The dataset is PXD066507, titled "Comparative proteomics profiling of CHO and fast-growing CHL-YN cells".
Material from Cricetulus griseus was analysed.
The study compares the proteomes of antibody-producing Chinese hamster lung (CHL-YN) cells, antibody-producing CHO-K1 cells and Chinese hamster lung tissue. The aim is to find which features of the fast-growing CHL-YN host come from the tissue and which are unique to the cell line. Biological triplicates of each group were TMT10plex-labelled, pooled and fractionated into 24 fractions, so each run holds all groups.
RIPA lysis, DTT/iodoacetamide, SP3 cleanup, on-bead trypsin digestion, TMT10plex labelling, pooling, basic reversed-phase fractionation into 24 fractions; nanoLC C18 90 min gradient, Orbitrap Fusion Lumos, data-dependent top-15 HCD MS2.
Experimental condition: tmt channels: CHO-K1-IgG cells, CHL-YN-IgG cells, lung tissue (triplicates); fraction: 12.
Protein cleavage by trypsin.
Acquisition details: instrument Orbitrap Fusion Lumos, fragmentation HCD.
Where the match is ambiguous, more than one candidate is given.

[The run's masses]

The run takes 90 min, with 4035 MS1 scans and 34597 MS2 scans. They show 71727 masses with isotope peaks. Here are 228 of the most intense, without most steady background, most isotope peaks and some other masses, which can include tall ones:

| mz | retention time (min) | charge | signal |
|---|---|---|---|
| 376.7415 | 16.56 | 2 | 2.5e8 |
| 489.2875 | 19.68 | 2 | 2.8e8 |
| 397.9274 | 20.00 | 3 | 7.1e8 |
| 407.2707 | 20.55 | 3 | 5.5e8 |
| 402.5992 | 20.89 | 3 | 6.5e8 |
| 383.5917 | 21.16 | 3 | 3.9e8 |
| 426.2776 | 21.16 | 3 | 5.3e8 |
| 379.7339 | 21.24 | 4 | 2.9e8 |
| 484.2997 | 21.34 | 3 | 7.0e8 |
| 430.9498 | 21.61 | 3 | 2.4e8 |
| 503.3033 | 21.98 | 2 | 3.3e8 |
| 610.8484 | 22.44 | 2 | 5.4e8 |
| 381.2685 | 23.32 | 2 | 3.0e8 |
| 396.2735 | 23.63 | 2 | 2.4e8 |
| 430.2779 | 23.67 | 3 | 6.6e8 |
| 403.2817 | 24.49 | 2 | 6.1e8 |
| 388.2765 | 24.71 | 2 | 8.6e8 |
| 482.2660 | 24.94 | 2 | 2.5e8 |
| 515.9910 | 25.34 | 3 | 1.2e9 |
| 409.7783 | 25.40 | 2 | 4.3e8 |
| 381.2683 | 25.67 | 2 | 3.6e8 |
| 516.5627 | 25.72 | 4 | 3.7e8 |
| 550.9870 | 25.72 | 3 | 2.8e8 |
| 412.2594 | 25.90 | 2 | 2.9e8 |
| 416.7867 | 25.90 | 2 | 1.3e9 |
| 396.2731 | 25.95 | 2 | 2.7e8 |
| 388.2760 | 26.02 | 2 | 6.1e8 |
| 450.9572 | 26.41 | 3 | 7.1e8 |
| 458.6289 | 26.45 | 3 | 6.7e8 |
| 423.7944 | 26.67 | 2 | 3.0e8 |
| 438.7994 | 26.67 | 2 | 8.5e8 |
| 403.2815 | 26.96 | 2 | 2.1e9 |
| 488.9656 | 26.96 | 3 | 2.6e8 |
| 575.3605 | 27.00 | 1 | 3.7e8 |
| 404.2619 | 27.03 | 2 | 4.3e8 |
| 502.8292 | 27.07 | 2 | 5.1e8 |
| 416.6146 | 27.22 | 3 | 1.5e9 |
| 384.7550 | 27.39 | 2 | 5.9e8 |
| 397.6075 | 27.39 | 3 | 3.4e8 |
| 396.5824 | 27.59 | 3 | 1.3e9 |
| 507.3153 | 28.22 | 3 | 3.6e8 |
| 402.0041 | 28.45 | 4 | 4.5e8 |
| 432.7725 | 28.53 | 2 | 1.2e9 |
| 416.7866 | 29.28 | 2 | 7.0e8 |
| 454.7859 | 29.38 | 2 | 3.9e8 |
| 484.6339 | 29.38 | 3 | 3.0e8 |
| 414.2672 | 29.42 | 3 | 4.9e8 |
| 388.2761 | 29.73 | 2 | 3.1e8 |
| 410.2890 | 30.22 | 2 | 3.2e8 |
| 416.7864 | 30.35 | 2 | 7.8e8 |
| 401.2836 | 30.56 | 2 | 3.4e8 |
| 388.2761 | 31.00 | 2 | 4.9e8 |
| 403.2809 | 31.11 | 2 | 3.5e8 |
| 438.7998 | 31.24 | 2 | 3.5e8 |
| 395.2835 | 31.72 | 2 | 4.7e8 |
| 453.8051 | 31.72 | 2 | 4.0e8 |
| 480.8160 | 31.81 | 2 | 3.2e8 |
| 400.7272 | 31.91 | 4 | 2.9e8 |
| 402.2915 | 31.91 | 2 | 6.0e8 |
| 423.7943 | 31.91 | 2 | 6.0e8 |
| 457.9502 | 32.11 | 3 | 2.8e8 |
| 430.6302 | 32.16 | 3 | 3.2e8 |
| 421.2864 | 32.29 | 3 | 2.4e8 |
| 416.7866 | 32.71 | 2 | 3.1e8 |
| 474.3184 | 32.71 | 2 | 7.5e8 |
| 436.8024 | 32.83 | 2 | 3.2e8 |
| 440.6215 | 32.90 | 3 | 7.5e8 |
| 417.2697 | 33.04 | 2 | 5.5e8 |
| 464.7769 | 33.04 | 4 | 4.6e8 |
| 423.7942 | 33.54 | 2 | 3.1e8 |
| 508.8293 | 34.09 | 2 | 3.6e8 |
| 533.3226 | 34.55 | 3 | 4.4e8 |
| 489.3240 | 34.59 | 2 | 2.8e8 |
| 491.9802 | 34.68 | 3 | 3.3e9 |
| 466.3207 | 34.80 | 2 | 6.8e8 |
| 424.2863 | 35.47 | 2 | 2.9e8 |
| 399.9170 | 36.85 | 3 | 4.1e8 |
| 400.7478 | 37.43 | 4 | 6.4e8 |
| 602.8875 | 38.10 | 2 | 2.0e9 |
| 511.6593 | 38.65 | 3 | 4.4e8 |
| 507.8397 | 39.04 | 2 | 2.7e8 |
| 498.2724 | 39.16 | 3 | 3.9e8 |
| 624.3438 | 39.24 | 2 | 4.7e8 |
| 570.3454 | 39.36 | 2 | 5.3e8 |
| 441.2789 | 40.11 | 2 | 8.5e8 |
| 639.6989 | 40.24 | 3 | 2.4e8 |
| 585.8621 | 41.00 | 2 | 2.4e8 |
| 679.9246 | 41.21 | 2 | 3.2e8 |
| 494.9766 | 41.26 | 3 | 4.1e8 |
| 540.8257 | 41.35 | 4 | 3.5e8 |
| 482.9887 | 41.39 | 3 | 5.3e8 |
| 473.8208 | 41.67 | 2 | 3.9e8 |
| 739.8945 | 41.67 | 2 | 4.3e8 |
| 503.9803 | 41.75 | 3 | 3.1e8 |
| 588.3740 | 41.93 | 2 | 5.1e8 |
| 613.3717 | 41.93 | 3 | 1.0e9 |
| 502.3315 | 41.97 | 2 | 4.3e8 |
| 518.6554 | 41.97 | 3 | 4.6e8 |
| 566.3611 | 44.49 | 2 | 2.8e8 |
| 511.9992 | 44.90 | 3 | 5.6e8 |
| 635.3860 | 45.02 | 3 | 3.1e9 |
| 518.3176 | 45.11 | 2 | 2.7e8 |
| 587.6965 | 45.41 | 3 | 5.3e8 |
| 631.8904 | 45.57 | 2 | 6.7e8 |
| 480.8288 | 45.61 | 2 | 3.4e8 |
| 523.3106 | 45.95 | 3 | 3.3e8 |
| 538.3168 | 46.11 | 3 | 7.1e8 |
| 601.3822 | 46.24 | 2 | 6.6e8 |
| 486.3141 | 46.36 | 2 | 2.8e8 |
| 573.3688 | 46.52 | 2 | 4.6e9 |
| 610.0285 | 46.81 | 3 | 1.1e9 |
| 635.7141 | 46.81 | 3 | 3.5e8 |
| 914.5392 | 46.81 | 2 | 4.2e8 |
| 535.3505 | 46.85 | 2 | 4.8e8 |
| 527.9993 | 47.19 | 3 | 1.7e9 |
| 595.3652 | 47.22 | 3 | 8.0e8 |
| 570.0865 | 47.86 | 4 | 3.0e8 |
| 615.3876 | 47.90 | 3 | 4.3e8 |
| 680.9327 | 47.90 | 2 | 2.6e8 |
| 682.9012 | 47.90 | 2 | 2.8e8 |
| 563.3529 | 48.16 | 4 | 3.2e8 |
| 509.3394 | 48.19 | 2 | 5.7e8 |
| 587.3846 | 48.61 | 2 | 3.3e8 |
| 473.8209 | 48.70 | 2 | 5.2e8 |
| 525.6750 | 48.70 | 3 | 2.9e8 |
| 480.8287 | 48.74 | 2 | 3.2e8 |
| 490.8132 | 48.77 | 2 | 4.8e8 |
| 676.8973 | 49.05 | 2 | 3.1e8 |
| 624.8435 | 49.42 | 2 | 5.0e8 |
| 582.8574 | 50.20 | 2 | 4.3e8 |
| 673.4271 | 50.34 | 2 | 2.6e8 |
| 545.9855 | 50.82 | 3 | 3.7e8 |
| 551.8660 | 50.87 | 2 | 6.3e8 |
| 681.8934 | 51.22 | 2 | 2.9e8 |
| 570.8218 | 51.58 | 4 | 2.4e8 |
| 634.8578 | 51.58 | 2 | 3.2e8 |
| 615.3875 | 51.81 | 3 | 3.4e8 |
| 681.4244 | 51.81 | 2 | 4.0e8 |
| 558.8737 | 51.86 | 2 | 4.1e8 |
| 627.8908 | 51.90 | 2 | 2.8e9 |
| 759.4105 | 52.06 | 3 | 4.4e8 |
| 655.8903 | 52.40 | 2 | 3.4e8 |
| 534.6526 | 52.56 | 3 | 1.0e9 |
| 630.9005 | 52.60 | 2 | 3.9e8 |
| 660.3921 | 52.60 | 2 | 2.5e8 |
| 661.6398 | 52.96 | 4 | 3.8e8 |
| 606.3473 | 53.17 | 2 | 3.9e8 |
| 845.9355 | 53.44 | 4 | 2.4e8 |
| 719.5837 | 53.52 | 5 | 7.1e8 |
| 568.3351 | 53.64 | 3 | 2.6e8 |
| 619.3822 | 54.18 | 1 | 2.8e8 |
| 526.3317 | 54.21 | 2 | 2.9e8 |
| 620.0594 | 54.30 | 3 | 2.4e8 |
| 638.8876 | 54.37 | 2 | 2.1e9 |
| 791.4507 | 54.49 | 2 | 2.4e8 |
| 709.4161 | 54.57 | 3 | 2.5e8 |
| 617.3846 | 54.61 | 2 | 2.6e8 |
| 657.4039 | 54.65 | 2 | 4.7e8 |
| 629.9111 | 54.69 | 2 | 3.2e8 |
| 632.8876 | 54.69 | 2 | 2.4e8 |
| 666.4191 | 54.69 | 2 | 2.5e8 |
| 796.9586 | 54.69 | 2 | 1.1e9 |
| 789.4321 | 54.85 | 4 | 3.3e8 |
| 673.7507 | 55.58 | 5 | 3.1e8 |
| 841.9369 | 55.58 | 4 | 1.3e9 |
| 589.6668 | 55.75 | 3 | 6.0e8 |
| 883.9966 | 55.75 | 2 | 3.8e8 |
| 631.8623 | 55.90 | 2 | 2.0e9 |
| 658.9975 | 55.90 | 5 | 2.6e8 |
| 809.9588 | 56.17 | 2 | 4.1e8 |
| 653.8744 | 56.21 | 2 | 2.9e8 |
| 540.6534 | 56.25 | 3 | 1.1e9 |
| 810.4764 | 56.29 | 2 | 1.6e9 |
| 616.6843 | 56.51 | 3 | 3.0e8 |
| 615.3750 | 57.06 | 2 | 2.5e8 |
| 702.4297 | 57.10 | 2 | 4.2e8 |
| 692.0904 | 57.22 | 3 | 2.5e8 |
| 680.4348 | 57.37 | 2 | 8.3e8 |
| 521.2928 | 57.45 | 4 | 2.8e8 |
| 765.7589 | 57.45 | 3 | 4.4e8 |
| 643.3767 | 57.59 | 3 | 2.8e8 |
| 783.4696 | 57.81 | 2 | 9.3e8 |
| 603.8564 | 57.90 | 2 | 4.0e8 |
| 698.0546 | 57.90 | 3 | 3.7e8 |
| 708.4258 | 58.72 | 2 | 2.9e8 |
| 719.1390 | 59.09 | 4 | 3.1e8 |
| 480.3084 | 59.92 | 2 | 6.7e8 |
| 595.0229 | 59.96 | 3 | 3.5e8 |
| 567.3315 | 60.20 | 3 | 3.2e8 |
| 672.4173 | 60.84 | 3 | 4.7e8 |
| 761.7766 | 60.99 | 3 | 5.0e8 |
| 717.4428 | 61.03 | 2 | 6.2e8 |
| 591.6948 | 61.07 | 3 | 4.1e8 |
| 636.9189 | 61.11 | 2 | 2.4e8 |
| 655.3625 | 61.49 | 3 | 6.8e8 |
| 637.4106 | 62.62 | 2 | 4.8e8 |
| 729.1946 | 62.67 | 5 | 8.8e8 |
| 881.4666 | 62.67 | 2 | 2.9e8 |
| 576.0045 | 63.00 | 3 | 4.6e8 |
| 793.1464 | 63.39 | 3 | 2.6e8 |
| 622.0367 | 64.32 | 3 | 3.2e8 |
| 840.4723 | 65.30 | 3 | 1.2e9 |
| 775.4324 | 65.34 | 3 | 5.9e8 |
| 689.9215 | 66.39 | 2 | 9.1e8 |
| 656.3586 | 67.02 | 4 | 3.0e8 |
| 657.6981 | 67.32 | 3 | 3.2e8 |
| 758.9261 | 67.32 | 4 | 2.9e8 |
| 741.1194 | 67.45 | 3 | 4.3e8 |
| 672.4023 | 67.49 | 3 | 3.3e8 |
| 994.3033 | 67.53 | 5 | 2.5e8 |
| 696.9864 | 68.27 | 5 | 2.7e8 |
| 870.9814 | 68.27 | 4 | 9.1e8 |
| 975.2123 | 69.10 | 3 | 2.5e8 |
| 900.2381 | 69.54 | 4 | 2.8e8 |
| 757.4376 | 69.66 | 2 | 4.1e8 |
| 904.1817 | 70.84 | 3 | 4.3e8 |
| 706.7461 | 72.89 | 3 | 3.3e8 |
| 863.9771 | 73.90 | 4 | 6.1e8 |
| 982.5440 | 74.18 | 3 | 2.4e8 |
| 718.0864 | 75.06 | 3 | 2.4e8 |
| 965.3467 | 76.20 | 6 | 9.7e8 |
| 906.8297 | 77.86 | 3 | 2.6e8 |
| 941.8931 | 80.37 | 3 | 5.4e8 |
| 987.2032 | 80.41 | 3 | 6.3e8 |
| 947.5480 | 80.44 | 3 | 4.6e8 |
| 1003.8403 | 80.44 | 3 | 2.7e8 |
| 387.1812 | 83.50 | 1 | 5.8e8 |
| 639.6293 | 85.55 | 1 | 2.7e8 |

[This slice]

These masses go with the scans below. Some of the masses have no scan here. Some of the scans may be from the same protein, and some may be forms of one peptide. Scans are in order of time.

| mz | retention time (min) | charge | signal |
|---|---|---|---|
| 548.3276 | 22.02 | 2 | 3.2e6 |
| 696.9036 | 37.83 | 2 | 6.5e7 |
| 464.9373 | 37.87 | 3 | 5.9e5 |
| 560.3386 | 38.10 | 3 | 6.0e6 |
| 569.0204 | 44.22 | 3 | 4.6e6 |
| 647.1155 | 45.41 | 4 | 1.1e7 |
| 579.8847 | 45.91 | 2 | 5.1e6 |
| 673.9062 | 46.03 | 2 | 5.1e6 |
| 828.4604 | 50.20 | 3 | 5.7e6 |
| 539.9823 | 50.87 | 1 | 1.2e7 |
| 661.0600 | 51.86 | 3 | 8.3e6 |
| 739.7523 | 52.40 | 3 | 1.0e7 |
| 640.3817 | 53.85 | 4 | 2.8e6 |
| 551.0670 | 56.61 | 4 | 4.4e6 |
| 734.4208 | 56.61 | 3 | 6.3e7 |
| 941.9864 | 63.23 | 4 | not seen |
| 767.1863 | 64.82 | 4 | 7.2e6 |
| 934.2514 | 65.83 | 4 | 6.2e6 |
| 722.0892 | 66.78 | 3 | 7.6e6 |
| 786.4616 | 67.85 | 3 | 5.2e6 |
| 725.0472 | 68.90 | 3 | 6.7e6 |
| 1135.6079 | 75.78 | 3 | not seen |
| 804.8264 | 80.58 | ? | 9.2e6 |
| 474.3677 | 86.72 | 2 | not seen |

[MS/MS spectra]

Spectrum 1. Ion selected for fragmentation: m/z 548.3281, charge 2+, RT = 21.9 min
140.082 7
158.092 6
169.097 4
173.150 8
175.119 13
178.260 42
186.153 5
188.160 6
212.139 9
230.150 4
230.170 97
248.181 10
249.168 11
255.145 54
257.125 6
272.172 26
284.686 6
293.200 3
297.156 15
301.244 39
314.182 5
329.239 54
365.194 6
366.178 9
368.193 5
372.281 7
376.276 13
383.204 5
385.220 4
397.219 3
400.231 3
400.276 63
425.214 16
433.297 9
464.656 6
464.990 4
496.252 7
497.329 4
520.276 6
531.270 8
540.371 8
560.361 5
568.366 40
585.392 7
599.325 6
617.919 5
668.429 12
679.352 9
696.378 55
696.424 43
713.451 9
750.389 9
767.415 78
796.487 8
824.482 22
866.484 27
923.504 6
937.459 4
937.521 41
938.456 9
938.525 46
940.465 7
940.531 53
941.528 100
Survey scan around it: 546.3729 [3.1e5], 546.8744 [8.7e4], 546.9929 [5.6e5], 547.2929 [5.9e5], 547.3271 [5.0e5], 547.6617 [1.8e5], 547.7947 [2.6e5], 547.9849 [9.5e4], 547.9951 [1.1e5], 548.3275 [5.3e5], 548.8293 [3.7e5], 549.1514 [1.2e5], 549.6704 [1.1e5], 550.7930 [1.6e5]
What each peak is:
ion	m/z
y1	175.12
y2	272.17
y3	400.23
y5	599.33
y6	696.38
y7	767.42
b1	329.24
b2	400.28
b3	497.33
b4	568.37
b5	696.42
b6	824.48
y1-NH3	158.09
y2-NH3	255.15
y3-NH3	383.20
y6-NH3	679.35
y7-NH3	750.39
a1	301.24
a2	372.28
a4	540.37
a5	668.43
a6	796.49
internal-AP	169.10
internal-QQ	257.13
internal-PAQ	297.16
internal-APAQ	368.19
internal-PAQQ	425.21
cleaved tag	230.17
Best candidate: [TMT6plex]-VAPAQQPR
Probability: 99%
Alternatives: none found
From: Cyclin-A2 (Ccna2, A0A8C2MW82)

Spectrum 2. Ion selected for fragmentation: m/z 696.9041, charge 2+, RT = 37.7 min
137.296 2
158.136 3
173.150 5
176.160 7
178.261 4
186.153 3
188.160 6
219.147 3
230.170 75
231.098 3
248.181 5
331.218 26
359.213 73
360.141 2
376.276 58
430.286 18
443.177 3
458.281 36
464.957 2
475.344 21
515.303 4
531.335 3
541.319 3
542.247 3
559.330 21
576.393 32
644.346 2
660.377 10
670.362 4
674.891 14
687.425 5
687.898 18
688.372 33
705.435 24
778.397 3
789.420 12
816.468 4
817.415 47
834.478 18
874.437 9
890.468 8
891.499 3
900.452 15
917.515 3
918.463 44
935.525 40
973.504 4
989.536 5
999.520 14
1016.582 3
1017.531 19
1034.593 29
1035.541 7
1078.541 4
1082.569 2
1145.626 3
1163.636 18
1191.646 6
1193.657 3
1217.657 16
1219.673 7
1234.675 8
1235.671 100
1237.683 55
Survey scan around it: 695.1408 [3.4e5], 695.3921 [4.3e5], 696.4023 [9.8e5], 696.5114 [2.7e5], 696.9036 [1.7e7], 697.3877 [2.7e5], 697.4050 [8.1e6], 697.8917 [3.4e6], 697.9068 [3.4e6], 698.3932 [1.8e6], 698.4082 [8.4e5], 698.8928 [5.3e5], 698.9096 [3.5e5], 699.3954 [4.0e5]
What each peak is:
ion	m/z
y1	376.28
y2	475.34
y3	576.39
y4	705.44
y5	834.48
y6	935.53
y7	1034.59
b1	359.21
b2	458.28
b3	559.33
b4	688.37
b5	817.42
b6	918.46
b7	1017.53
y4-H2O	687.43
y5-H2O	816.47
y6-H2O	917.52
y7-H2O	1016.58
b3-H2O	541.32
b4-H2O	670.36
b6-H2O	900.45
b7-H2O	999.52
a1	331.22
a2	430.29
a3	531.34
a4	660.38
a5	789.42
a6	890.47
a7	989.54
parent-H2O^2	687.90
internal-TE	231.10
internal-TEE	360.14
cleaved tag	230.17
Best candidate: [TMT6plex]-EVTEETVK[TMT6plex]
Probability: 99%
Alternatives: none found
From: Tryptophan--tRNA ligase, cytoplasmic (Wars1, A0A8C2MNR7)

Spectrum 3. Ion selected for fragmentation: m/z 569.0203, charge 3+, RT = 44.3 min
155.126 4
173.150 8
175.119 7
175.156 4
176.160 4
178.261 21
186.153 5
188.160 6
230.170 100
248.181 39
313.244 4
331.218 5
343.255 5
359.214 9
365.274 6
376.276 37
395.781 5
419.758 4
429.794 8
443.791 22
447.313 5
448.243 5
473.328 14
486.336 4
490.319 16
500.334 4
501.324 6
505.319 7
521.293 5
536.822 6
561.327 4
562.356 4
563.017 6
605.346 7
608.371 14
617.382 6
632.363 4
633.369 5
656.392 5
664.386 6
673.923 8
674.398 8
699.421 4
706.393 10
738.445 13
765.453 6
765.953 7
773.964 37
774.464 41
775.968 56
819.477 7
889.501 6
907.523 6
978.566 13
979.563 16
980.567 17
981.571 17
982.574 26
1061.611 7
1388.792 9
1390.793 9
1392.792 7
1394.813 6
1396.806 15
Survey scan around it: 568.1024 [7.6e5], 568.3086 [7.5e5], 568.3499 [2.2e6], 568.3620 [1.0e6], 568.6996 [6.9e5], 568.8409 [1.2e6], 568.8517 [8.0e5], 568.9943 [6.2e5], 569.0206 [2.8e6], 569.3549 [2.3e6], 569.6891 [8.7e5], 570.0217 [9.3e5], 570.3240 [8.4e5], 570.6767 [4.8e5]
What each peak is:
ion	m/z
y1	376.28
y2	490.32
y3	605.35
y4	706.39
y5	819.48
y7	1061.61
b4^2	443.79
b5^2	500.33
b7^2	608.37
b8-H2O^2	656.39
parent-H2O^3	563.02
cleaved tag	230.17
Best candidate: [TMT6plex]-GK[TMT6plex]LEITDNK[TMT6plex]
Probability: 99%
Alternatives: none found
From: Serine/threonine-protein kinase PRP4 homolog (H671_3g8962, A0A061IBE6)

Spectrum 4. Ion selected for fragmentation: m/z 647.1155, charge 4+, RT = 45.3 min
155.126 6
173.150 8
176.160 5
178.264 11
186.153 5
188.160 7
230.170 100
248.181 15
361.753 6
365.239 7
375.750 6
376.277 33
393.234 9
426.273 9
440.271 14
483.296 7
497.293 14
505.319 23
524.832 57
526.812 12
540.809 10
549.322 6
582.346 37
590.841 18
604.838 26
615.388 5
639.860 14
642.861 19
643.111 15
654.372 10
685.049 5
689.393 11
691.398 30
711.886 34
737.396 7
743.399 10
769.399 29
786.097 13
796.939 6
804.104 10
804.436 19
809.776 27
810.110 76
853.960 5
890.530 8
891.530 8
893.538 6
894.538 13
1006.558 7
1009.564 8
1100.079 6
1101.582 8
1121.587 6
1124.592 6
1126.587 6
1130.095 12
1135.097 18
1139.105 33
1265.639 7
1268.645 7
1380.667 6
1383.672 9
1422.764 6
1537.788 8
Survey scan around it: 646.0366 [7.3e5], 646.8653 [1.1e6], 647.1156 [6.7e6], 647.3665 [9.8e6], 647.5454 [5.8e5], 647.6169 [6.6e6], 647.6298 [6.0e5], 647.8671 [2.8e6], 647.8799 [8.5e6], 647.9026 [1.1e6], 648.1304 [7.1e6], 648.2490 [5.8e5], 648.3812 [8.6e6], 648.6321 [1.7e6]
What each peak is:
ion	m/z
y1	376.28
y2	505.32
y3	691.40
y4^2	524.83
y5^2	582.35
y6^2	639.86
y7^2	689.39
y9^2	796.94
y10^2	853.96
b1	393.23
b2^2	375.75
b3^2	440.27
b4^2	497.29
b5^2	540.81
b6^2	604.84
b7^2	654.37
b8	1422.76
b8^2	711.89
b9	1537.79
b9^2	769.40
b12^3	737.40
a1	365.24
parent-NH3^4	642.86
cleaved tag	230.17
parent-NH3^4 M+1	643.11
Best candidate: [TMT6plex]-YK[TMT6plex]ENSQVDDK[TMT6plex]WEK[TMT6plex]
Probability: 99%
Alternatives: none found
From: Vacuolar protein sorting-associated protein 35 (Vps35, A0A3L7HZ98)

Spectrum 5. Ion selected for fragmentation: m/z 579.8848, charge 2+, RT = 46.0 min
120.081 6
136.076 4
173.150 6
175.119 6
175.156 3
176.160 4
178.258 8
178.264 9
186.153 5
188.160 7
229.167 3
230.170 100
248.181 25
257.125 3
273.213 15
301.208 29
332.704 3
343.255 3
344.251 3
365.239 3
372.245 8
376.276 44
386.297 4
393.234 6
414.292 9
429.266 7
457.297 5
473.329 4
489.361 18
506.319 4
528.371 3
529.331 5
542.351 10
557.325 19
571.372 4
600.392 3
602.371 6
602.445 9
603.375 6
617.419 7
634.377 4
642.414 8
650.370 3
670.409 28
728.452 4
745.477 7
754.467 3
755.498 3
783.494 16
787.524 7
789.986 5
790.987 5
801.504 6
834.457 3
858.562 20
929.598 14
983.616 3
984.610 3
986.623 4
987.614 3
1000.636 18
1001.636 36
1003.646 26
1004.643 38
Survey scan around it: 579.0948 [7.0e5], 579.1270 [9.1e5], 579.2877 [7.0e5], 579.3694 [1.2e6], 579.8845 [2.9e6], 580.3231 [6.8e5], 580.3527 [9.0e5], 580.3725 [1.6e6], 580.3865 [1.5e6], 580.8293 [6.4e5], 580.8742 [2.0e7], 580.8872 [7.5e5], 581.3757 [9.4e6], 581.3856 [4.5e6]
What each peak is:
ion	m/z
y1	376.28
y2	489.36
y3	602.45
y5	787.52
y6	858.56
b1	301.21
b2	372.25
b3	429.27
b4	557.33
b5	670.41
b6	783.49
a1	273.21
a2	344.25
a4	529.33
a5	642.41
a6	755.50
parent-NH3^2	571.37
internal-AGQ	257.13
cleaved tag	230.17
Best candidate: [TMT6plex]-AAGQLLK[TMT6plex]
Probability: 99%
Alternatives: none found
From: Methyltransferase-like 26 (Mettl26, G3HBT8)

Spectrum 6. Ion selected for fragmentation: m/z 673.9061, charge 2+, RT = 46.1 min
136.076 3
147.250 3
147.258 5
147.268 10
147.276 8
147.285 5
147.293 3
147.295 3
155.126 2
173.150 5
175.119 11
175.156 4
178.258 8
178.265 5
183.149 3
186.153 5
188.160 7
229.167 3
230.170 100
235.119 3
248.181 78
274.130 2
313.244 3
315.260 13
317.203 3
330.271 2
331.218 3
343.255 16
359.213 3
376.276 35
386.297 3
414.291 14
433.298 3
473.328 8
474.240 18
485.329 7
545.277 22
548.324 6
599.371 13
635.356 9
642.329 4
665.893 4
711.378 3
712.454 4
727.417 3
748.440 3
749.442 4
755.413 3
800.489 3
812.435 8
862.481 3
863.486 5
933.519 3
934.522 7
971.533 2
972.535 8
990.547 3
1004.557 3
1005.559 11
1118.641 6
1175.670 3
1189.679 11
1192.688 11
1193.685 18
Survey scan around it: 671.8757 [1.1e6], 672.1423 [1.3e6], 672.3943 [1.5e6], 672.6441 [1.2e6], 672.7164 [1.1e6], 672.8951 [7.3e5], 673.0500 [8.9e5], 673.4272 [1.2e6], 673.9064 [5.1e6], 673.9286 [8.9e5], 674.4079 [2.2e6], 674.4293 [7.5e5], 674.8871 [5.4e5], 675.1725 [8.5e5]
What each peak is:
ion	m/z
y1	376.28
y3	548.32
y4	635.36
y5	748.44
y6	862.48
y7	933.52
y8	1004.56
b1	343.26
b2	414.29
b3	485.33
b4	599.37
b5	712.45
b8	971.53
a1	315.26
a2	386.30
cleaved tag	230.17
Best candidate: [TMT6plex]-LAANISGDK[TMT6plex]
Probability: 99%
Alternatives: none found
From: 60S ribosome subunit biogenesis protein NIP7 homolog (LOC100771208, A0A8C2LLW7)

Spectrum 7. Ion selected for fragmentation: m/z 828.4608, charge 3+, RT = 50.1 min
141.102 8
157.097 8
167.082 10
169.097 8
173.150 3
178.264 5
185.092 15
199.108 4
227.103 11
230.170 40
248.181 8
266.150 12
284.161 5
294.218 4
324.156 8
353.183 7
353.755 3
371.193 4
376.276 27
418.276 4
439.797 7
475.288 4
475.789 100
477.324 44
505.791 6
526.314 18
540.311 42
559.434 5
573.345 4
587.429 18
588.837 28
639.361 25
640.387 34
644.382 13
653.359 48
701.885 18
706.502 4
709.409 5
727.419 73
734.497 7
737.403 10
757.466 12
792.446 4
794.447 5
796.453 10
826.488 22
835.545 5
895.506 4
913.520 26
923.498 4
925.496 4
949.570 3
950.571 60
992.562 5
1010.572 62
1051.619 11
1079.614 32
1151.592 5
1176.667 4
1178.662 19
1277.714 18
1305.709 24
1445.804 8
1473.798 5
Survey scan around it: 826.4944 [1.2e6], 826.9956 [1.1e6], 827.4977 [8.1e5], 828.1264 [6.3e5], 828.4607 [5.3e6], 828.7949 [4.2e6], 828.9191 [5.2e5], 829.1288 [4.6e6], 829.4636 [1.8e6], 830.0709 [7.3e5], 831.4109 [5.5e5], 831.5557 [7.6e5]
What each peak is:
ion	m/z
y1	376.28
y2	477.32
y3	640.39
y4	727.42
y5	826.49
y6	913.52
y7	1010.57
y7^2	505.79
y9	1178.66
b1	587.43
b1^2	294.22
b2	734.50
b3	835.55
b3^2	418.28
b4	950.57
b4^2	475.79
b5	1079.61
b5^2	540.31
b6	1176.67
b6^2	588.84
b7	1305.71
b7^2	653.36
b8^2	701.89
b9	1473.80
b9^2	737.40
y4-H2O	709.41
y6-H2O	895.51
y7-H2O	992.56
a1	559.43
a2	706.50
a5	1051.62
a7	1277.71
a9	1445.80
internal-PA-CO	141.10
internal-PS-CO	157.10
internal-PS-H2O	167.08
internal-PA	169.10
internal-PS	185.09
internal-EP-CO	199.11
internal-EP	227.10
internal-PAP	266.15
internal-PSV	284.16
internal-PEP	324.16
internal-PAPS	353.18
internal-PSVS	371.19
cleaved tag	230.17
Best candidate: [TMT6plex]-K[TMT6plex]FTDEPEPAPSVSYTK[TMT6plex]
Probability: 99%
Alternatives: none found
From: Nucleolar protein 56 (Nop56, G3H451)

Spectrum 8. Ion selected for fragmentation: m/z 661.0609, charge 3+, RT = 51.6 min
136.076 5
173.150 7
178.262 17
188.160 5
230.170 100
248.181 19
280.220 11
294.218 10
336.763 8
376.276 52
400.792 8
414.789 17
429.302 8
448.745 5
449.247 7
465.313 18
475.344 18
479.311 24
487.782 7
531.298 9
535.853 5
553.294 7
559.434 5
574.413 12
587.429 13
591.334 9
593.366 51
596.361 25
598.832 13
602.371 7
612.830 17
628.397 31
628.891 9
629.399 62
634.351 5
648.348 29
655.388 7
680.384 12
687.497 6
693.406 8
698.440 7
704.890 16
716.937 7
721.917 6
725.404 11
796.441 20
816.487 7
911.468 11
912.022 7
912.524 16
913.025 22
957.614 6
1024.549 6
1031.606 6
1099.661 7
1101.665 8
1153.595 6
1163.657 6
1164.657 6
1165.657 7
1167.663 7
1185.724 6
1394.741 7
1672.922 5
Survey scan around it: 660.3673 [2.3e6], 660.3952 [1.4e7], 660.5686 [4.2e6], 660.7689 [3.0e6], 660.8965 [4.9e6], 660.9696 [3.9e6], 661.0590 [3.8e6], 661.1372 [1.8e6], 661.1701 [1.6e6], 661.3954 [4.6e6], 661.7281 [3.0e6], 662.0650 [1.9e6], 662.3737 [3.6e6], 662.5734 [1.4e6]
What each peak is:
ion	m/z
y1	376.28
y3	596.36
y4	725.40
y5	796.44
y6	911.47
y7	1024.55
y8	1153.60
y10	1394.74
b1	587.43
b1^2	294.22
b3^2	414.79
b4	957.61
b4^2	479.31
b5^2	535.85
b6	1185.72
b6^2	593.37
b7^2	628.89
b8^2	693.41
b9^2	721.92
a1	559.43
parent-NH3^3	655.39
Y immonium	136.08
cleaved tag	230.17
Best candidate: [TMT6plex]-K[TMT6plex]LQELDAEGYK[TMT6plex]
Probability: 99%
Alternatives: none found
From: Bifunctional polynucleotide phosphatase/kinase (Pnkp, G3I715)

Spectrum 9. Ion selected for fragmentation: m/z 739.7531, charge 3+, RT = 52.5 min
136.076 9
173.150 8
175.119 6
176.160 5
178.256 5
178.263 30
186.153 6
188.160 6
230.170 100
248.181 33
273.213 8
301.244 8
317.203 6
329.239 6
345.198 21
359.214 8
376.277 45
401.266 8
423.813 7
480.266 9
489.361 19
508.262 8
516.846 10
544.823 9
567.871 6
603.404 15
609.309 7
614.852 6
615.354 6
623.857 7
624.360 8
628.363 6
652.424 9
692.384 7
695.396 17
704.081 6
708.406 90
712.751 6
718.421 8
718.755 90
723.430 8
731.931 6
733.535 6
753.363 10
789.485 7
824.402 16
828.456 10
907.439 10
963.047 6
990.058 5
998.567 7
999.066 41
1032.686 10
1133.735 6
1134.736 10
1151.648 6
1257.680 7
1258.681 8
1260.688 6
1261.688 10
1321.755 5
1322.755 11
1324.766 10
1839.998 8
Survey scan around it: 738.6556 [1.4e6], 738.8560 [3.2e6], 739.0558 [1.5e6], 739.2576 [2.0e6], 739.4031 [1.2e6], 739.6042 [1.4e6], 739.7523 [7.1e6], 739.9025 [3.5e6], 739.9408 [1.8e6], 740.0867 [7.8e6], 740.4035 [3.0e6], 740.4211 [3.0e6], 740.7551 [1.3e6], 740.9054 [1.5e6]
What each peak is:
ion	m/z
y1	376.28
y2	733.54
y3^2	423.81
y5	1032.69
y5^2	516.85
y6	1133.74
b1	345.20
b2	508.26
b3	609.31
b5	753.36
b6	824.40
b7-CH4SO	907.44
a1	317.20
a2	480.27
parent-CH4SO^3	718.42
Y immonium	136.08
cleaved tag	230.17
Best candidate: [TMT6plex]-DYTSGAM[Oxidation]LTGELK[TMT6plex]K[TMT6plex]
Probability: 99%
Alternatives: none found
From: Tryptophan--tRNA ligase, cytoplasmic (Wars1, A0A8C2MNR7)

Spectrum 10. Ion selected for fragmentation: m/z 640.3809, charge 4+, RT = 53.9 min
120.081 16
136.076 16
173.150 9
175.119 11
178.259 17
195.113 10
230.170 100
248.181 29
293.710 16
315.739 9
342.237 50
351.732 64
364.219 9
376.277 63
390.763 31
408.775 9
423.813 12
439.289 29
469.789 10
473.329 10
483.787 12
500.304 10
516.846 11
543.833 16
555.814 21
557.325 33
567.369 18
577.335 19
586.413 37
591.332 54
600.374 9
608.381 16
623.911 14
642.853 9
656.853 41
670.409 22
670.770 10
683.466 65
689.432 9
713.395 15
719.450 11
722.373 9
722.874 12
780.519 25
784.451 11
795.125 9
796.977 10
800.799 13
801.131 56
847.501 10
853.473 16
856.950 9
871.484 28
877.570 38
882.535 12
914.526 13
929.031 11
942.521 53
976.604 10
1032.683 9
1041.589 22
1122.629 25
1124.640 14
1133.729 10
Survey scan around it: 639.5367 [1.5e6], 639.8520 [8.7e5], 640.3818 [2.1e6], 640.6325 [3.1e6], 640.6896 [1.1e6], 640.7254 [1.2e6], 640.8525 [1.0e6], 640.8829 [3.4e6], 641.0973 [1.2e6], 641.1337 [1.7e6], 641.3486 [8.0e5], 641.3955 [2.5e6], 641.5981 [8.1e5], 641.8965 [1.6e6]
Relative to scan 9, the neutral mass is about 341.26 Da heavier. Shared peaks include scan 9's y1, y3^2, y5, y5^2 and y6.
What each peak is:
ion	m/z
y1	376.28
y3^2	423.81
y5	1032.68
y5^2	516.85
y6	1133.73
y6^2	567.37
y7^2	623.91
y8^2	689.43
y11^2	796.98
y12^2	847.50
y13^2	929.03
b2^2	351.73
b4^2	483.79
b6^2	555.81
b7^2	591.33
b8^2	656.85
b9^2	713.40
b12^2	856.95
Y immonium	136.08
cleaved tag	230.17
Best candidate: [TMT6plex]-K[TMT6plex]DYTSGAMLTGELK[TMT6plex]K[TMT6plex]
Probability: 99%
Alternatives: none found
From: Tryptophan--tRNA ligase, cytoplasmic (Wars1, A0A8C2MNR7)
Further peaks fit a co-eluting peptide: [TMT6plex]-GNVGIGGSAVPPPPIK[TMT6plex]/3 at m/z 640.06, with b3 500.30, b4 557.33, y3 586.41, b5 670.41, y4 683.47, y5 780.52, b7 784.45, b8 871.48, y6 877.57, b9 942.52, b10 1041.59

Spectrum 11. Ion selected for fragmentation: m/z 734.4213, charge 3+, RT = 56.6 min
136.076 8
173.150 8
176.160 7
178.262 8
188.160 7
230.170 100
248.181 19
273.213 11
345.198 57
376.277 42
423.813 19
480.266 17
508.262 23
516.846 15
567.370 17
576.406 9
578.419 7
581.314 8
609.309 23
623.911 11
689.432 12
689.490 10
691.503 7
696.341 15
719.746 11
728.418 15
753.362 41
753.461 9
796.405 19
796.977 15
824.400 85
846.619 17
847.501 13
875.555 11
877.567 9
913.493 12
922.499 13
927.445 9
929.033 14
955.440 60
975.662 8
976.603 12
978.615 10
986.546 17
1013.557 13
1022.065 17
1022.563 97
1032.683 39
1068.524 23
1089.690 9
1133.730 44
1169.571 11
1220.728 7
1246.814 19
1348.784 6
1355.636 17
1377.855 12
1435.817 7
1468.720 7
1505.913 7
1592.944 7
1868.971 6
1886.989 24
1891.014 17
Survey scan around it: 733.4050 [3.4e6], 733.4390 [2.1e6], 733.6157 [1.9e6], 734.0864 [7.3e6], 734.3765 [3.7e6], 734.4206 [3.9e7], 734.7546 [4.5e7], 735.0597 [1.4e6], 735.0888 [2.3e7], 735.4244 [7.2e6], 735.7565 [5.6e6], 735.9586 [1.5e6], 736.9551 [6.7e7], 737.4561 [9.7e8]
Against scan 9, this peptide measures about 16.00 Da lighter. Shared peaks include scan 9's b3, b5, b6, y1, y3^2, y5, y5^2 and y6.
What each peak is:
ion	m/z
y1	376.28
y3	846.62
y3^2	423.81
y4	975.66
y5	1032.68
y5^2	516.85
y6	1133.73
y6^2	567.37
y7	1246.81
y7^2	623.91
y8	1377.86
y8^2	689.43
y10	1505.91
y10^2	753.46
y11	1592.94
y11^2	796.98
y12^2	847.50
y13^2	929.03
b1	345.20
b2	508.26
b3	609.31
b4	696.34
b5	753.36
b6	824.40
b7	955.44
b8	1068.52
b9	1169.57
b11	1355.64
b12	1468.72
b13^2	913.49
a2	480.27
a3	581.31
a6	796.41
a7	927.45
parent-H2O^3	728.42
Y immonium	136.08
cleaved tag	230.17
Best candidate: [TMT6plex]-DYTSGAMLTGELK[TMT6plex]K[TMT6plex]
Probability: 99%
Alternatives: none found
From: Tryptophan--tRNA ligase, cytoplasmic (Wars1, A0A8C2MNR7)

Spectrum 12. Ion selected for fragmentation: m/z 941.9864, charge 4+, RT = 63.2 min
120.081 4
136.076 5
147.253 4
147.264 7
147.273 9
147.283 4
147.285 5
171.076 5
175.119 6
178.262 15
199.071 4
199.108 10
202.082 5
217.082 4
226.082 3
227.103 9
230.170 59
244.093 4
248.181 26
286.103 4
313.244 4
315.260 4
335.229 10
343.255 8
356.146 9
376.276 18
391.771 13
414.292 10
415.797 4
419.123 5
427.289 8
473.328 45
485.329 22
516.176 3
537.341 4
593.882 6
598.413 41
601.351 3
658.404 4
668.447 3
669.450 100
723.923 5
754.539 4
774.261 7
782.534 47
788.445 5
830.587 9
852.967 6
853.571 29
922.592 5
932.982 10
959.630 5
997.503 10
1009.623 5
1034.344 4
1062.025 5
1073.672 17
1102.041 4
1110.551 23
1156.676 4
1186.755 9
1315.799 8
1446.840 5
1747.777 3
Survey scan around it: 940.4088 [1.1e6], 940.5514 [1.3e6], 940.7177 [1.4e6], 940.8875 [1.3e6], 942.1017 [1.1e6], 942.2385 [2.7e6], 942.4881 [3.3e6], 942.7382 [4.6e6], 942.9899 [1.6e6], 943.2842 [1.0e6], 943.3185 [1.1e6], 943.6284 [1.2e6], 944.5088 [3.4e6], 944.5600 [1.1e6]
What each peak is:
ion	m/z
y1	376.28
y2	473.33
y3	830.59
y3^2	415.80
y4	959.63
y5	1073.67
y5^2	537.34
y6	1186.76
y6^2	593.88
y7	1315.80
y7^2	658.40
y8	1446.84
y8^2	723.92
y9^2	788.45
y10^2	852.97
y11^2	932.98
y12^2	997.50
y13^2	1062.03
y14^2	1110.55
b1	343.26
b2	414.29
b3	485.33
b4	598.41
b5	669.45
b6	782.53
b7	853.57
b10	1156.68
y14-NH3^2	1102.04
b8-H2O	922.59
b9-H2O	1009.62
a1	315.26
a6	754.54
internal-SE-H2O	199.07
internal-TP	199.11
internal-NS	202.08
internal-SE	217.08
internal-EN-H2O	226.08
internal-PE	227.10
internal-EN	244.09
internal-PEE	356.15
internal-EEC[Carbamidomethyl]	419.12
internal-PEEC[Carbamidomethyl]	516.18
internal-NEK[TMT6plex]	601.35
internal-PEEC[Carbamidomethyl]EE	774.26
cleaved tag	230.17
Best candidate: [TMT6plex]-LAALALASSENSSTPEEC[Carbamidomethyl]EEMEINEK[TMT6plex]PK[TMT6plex]
Probability: 99%
Alternatives: none found
From: Nucleolar protein 56 (Nop56, G3H451)

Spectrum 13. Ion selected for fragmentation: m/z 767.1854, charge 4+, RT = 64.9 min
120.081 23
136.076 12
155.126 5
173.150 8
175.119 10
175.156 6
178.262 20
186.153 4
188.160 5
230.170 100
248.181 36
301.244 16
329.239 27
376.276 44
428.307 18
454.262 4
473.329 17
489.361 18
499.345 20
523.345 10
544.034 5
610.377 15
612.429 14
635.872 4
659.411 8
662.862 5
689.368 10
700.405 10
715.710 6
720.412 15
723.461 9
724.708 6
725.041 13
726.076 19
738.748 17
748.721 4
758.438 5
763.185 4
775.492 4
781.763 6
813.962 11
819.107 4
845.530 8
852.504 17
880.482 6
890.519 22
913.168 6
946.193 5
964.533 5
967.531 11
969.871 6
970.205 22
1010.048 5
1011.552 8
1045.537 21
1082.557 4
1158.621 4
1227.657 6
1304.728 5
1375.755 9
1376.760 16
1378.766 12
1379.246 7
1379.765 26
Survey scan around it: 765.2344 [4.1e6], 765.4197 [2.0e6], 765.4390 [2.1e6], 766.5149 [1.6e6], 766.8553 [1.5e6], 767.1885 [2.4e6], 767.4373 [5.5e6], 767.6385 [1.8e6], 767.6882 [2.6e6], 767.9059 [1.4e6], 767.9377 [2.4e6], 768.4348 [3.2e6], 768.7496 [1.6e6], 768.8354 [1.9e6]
What each peak is:
ion	m/z
y1	376.28
y2	523.35
y3	610.38
y4	723.46
y5	852.50
y6	967.53
y7	1082.56
y8^2	720.41
y12^3	726.08
y14^2	1227.66
y17^3	913.17
b1	329.24
b2	428.31
b3	499.35
b4	612.43
b5	775.49
b6	890.52
b10^2	813.96
b12^3	700.41
b13^3	738.75
b14^3	781.76
a1	301.24
F immonium	120.08
Y immonium	136.08
cleaved tag	230.17
Best candidate: [TMT6plex]-VVAIYDYTK[TMT6plex]DK[TMT6plex]DDELSFK[TMT6plex]
Probability: 99%
Alternatives: none found
From: Abl interactor 1 (Abi1, A0A8C2MFI9)

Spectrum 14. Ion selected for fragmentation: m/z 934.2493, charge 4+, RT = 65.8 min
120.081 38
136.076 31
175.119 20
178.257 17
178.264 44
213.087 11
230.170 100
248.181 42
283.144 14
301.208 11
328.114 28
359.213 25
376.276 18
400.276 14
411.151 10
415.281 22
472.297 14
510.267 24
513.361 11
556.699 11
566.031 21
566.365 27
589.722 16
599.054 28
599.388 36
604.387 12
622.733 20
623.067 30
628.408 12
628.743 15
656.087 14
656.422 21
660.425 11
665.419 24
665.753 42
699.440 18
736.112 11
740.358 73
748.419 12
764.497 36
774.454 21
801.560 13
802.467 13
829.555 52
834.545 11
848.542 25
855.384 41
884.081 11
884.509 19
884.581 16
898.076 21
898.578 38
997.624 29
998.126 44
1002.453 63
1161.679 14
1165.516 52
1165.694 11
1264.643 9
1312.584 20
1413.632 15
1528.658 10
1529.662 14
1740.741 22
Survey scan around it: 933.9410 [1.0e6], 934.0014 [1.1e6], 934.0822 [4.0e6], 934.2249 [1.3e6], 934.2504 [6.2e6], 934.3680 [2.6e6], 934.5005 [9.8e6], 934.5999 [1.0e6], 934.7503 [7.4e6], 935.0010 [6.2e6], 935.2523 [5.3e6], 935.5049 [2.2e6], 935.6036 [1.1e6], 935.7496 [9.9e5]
What each peak is:
ion	m/z
y1	175.12
y4	510.27
y6	740.36
y7	855.38
y8	1002.45
y9	1165.52
y10	1312.58
y11	1413.63
y12	1528.66
y14	1740.74
b1	359.21
b2	472.30
b3	829.56
b3^2	415.28
b7^2	764.50
b9^2	848.54
b9^3	566.03
b10^2	898.08
b10^3	599.05
b11^3	622.73
b12^2	997.62
b12^3	665.42
b14^3	736.11
b15^3	774.45
a3	801.56
internal-PD	213.09
internal-PDD	328.11
internal-K[TMT6plex]PPF	699.44
F immonium	120.08
Y immonium	136.08
cleaved tag	230.17
b9^3 M+1	566.37
b10^3 M+1	599.39
b11^3 M+1	623.07
b12^3 M+1	665.75
b10^2 M+1	898.58
b12^2 M+1	998.13
y12 M+1	1529.66
Best candidate: [TMT6plex]-EIK[TMT6plex]PPFK[TMT6plex]PAVAQPDDTFYFDTEFTSR
Probability: 99%
Alternatives: none found
From: Ribosomal protein S6 kinase (H671_2g6166, A0A061IHF8)

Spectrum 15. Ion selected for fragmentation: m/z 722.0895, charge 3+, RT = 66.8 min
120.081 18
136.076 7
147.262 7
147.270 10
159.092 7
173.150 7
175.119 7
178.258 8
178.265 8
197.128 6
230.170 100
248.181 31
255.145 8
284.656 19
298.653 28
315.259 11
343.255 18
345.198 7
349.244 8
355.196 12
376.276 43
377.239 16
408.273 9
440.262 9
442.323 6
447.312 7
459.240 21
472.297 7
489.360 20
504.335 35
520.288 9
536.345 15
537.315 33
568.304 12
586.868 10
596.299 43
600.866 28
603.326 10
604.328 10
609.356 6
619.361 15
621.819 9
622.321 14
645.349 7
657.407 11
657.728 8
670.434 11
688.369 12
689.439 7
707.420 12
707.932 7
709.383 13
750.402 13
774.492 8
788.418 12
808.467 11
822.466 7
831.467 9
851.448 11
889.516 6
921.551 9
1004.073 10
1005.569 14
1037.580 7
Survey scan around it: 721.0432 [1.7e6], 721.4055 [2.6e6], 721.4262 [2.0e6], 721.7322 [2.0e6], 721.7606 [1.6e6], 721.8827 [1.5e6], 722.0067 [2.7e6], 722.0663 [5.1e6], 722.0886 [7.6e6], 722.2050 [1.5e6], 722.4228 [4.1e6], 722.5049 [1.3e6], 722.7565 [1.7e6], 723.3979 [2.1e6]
What each peak is:
ion	m/z
y1	376.28
y2	447.31
y3	504.34
y4	619.36
y5	750.40
y6	851.45
b1	343.26
b2	472.30
b5^2	536.35
b6^2	600.87
b7^2	657.41
b8^2	707.93
a1	315.26
cleaved tag	230.17
Best candidate: [TMT6plex]-LEK[TMT6plex]LEELTMDGAK[TMT6plex]
Probability: 99%
Alternatives: none found
From: Nucleolar protein 56 (Nop56, G3H451)

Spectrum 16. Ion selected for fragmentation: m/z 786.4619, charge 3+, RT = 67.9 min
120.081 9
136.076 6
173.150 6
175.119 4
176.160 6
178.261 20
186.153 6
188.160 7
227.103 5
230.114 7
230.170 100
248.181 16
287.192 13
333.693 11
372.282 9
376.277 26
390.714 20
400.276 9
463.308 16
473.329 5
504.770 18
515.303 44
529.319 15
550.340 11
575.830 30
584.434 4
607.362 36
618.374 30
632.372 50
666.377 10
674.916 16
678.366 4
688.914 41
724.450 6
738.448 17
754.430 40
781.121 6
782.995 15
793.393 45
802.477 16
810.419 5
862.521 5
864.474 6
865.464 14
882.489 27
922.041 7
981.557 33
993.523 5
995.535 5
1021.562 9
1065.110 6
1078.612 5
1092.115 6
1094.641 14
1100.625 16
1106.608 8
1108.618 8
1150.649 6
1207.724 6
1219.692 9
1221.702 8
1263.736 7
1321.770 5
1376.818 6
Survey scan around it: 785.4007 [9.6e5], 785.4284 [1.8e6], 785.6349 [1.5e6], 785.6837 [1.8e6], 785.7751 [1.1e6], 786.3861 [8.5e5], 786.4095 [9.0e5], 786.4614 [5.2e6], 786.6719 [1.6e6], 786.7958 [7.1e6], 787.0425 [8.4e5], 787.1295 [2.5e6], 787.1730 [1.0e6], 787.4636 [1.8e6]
What each peak is:
ion	m/z
y1	376.28
y2	463.31
y3	550.34
y4	607.36
y5	754.43
y6	882.49
y7	981.56
y8	1094.64
y9	1207.72
y10^2	783.00
y12^2	922.04
b1	287.19
b2	400.28
b3	515.30
b4	678.37
b5	793.39
b6	1150.65
b6^2	575.83
b7	1263.74
b7^2	632.37
b8	1376.82
b8^2	688.91
b9^2	738.45
b10^2	802.48
y6-H2O	864.47
y6-NH3	865.46
a2	372.28
internal-K[TMT6plex]LI	584.43
F immonium	120.08
Y immonium	136.08
cleaved tag	230.17
Best candidate: [TMT6plex]-GIDYDK[TMT6plex]LIVQFGSSK[TMT6plex]
Probability: 99%
Alternatives: none found
From: Tryptophan--tRNA ligase, cytoplasmic (Wars1, A0A8C2MNR7)

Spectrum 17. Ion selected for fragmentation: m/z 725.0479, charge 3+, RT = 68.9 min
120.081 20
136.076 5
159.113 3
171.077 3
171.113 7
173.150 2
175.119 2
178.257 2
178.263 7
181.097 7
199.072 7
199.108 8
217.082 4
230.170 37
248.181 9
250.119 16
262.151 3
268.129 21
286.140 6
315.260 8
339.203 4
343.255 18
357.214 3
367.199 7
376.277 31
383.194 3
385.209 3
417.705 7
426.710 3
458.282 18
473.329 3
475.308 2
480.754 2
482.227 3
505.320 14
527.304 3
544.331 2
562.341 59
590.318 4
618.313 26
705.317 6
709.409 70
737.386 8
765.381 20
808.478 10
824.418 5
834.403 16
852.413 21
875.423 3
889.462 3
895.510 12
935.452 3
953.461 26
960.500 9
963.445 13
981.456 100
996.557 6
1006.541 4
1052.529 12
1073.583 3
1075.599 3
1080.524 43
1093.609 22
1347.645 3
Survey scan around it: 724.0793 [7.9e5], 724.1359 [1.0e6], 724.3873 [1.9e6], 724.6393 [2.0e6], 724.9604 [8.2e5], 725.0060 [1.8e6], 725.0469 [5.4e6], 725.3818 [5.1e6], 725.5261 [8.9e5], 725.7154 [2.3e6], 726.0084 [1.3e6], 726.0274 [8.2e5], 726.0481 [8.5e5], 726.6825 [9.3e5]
What each peak is:
ion	m/z
y1	376.28
y2	505.32
y3	562.34
y4	709.41
y5	808.48
y6	895.51
y7	996.56
y8	1093.61
b1	343.26
b2	458.28
b3	618.31
b4	765.38
b5	852.41
b6	981.46
b7	1080.52
y3-H2O	544.33
y8-H2O	1075.60
b5-H2O	834.40
b6-H2O	963.45
b10-H2O	1347.65
a1	315.26
a3	590.32
a4	737.39
a5	824.42
a6	953.46
a7	1052.53
internal-PT-CO	171.11
internal-PT-H2O	181.10
internal-SE-H2O	199.07
internal-PT	199.11
internal-SE	217.08
internal-PTS-H2O	268.13
internal-PTS	286.14
internal-VPTS	385.21
F immonium	120.08
cleaved tag	230.17
Best candidate: [TMT6plex]-IDC[Carbamidomethyl]FSEVPTSVFGEK[TMT6plex]
Probability: 99%
Alternatives: none found
From: Nucleolar protein 56 (Nop56, G3H451)

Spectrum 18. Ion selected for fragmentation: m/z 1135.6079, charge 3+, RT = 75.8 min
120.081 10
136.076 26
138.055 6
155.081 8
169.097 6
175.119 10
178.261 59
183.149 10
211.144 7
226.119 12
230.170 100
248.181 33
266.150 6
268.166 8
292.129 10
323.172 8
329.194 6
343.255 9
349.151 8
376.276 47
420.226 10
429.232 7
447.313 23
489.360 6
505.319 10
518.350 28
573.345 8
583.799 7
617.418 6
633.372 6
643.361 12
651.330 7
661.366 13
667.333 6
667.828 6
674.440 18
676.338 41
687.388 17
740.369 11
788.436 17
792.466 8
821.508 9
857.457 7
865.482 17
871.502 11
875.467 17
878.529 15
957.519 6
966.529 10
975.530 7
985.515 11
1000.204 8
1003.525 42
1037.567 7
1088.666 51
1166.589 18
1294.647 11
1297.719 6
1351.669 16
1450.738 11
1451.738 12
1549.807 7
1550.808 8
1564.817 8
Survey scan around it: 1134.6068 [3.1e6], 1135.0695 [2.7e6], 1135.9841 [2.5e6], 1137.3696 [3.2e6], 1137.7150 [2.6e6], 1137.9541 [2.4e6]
What each peak is:
ion	m/z
y1	376.28
y2	447.31
y3	518.35
y4	617.42
y5	674.44
y6	821.51
y7	878.53
y9	1088.67
b1	343.26
b3	573.35
b4	687.39
b5	788.44
b6	875.47
b7	1003.53
b8	1166.59
b9	1294.65
b10	1351.67
b11	1450.74
b12	1549.81
b6-H2O	857.46
b7-H2O	985.52
a7	975.53
internal-PL-CO	183.15
internal-PL	211.14
internal-PLG	268.17
internal-QY	292.13
internal-YQG	349.15
F immonium	120.08
Y immonium	136.08
cleaved tag	230.17
b11 M+1	1451.74
b12 M+1	1550.81
Best candidate: [TMT6plex]-ITENTSQYQGVVVYSMADVPLGFGVAAK[TMT6plex] as its M+2 isotope
Probability: 99%
Alternatives: none found
From: 60S ribosome subunit biogenesis protein NIP7 homolog (LOC100771208, A0A8C2LLW7)

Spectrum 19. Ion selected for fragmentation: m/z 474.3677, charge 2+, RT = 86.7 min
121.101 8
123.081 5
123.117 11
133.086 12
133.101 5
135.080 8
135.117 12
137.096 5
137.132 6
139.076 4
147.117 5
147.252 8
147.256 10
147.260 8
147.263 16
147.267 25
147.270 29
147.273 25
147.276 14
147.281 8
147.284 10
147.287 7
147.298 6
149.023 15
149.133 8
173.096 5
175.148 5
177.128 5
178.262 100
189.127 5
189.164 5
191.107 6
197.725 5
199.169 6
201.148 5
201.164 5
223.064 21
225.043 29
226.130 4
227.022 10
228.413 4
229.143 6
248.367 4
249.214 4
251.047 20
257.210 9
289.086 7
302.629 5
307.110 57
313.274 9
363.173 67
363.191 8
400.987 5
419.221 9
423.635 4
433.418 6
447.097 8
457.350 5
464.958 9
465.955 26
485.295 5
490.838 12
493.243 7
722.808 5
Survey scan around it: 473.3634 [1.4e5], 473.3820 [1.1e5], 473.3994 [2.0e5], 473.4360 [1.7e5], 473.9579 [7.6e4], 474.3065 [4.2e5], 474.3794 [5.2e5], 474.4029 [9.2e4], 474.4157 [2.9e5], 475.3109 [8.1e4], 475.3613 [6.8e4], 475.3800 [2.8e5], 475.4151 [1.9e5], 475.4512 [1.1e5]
What each peak is: nothing assigned
Best candidate: none found

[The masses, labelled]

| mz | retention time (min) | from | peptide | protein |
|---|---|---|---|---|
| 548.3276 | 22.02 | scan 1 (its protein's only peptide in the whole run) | [TMT6plex]-VAPAQQPR | Ccna2 (rests on one peptide) |
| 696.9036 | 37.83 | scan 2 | [TMT6plex]-EVTEETVK[TMT6plex] | Wars1 |
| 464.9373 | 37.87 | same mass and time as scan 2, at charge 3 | [TMT6plex]-EVTEETVK[TMT6plex] | Wars1 |
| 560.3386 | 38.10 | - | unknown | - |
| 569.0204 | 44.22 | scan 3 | [TMT6plex]-GK[TMT6plex]LEITDNK[TMT6plex] | Serine/threonine-protein kinase PRP4 homolog (A0A061IBE6) |
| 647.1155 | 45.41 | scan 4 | [TMT6plex]-YK[TMT6plex]ENSQVDDK[TMT6plex]WEK[TMT6plex] | Vps35 |
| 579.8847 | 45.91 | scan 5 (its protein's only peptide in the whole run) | [TMT6plex]-AAGQLLK[TMT6plex] | Mettl26 (rests on one peptide) |
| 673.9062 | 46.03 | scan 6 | [TMT6plex]-LAANISGDK[TMT6plex] | 60S ribosome subunit biogenesis protein NIP7 homolog (A0A8C2LLW7) |
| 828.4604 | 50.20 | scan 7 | [TMT6plex]-K[TMT6plex]FTDEPEPAPSVSYTK[TMT6plex] | Nop56 |
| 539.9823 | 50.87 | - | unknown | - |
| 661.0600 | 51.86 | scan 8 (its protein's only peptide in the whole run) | [TMT6plex]-K[TMT6plex]LQELDAEGYK[TMT6plex] | Pnkp (rests on one peptide) |
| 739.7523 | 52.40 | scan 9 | [TMT6plex]-DYTSGAM[Oxidation]LTGELK[TMT6plex]K[TMT6plex] | Wars1 |
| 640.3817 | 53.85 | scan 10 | [TMT6plex]-K[TMT6plex]DYTSGAMLTGELK[TMT6plex]K[TMT6plex] | Wars1 |
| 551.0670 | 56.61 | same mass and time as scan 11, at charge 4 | [TMT6plex]-DYTSGAMLTGELK[TMT6plex]K[TMT6plex] | Wars1 |
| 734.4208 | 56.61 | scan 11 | [TMT6plex]-DYTSGAMLTGELK[TMT6plex]K[TMT6plex] | Wars1 |
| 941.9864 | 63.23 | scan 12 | [TMT6plex]-LAALALASSENSSTPEEC[Carbamidomethyl]EEMEINEK[TMT6plex]PK[TMT6plex] | Nop56 |
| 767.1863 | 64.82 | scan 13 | [TMT6plex]-VVAIYDYTK[TMT6plex]DK[TMT6plex]DDELSFK[TMT6plex] | Abi1 |
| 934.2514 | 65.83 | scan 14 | [TMT6plex]-EIK[TMT6plex]PPFK[TMT6plex]PAVAQPDDTFYFDTEFTSR | Ribosomal protein S6 kinase (A0A061IHF8) |
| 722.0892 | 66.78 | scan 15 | [TMT6plex]-LEK[TMT6plex]LEELTMDGAK[TMT6plex] | Nop56 |
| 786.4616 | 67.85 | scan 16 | [TMT6plex]-GIDYDK[TMT6plex]LIVQFGSSK[TMT6plex] | Wars1 |
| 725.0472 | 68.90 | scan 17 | [TMT6plex]-IDC[Carbamidomethyl]FSEVPTSVFGEK[TMT6plex] | Nop56 |
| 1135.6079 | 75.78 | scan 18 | [TMT6plex]-ITENTSQYQGVVVYSMADVPLGFGVAAK[TMT6plex] as its M+2 isotope | 60S ribosome subunit biogenesis protein NIP7 homolog (A0A8C2LLW7) |
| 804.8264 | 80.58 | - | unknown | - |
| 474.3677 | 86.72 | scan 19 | unknown | - |

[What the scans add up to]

- Scans 2, 9, 10, 11 and 16: 4 peptides of Tryptophan--tRNA ligase, cytoplasmic (Wars1, A0A8C2MNR7). These scans cover residues 101-115, 422-436 and 455-462 of its 481 residues.
- Scans 6 and 18: 2 peptides of 60S ribosome subunit biogenesis protein NIP7 homolog (LOC100771208, A0A8C2LLW7). These scans cover residues 54-62 and 121-148 of its 180 residues.
- Scans 7, 12, 15 and 17: 4 peptides of Nucleolar protein 56 (Nop56, G3H451). These scans cover residues 228-240, 382-396, 454-481 and 562-577 of its 592 residues.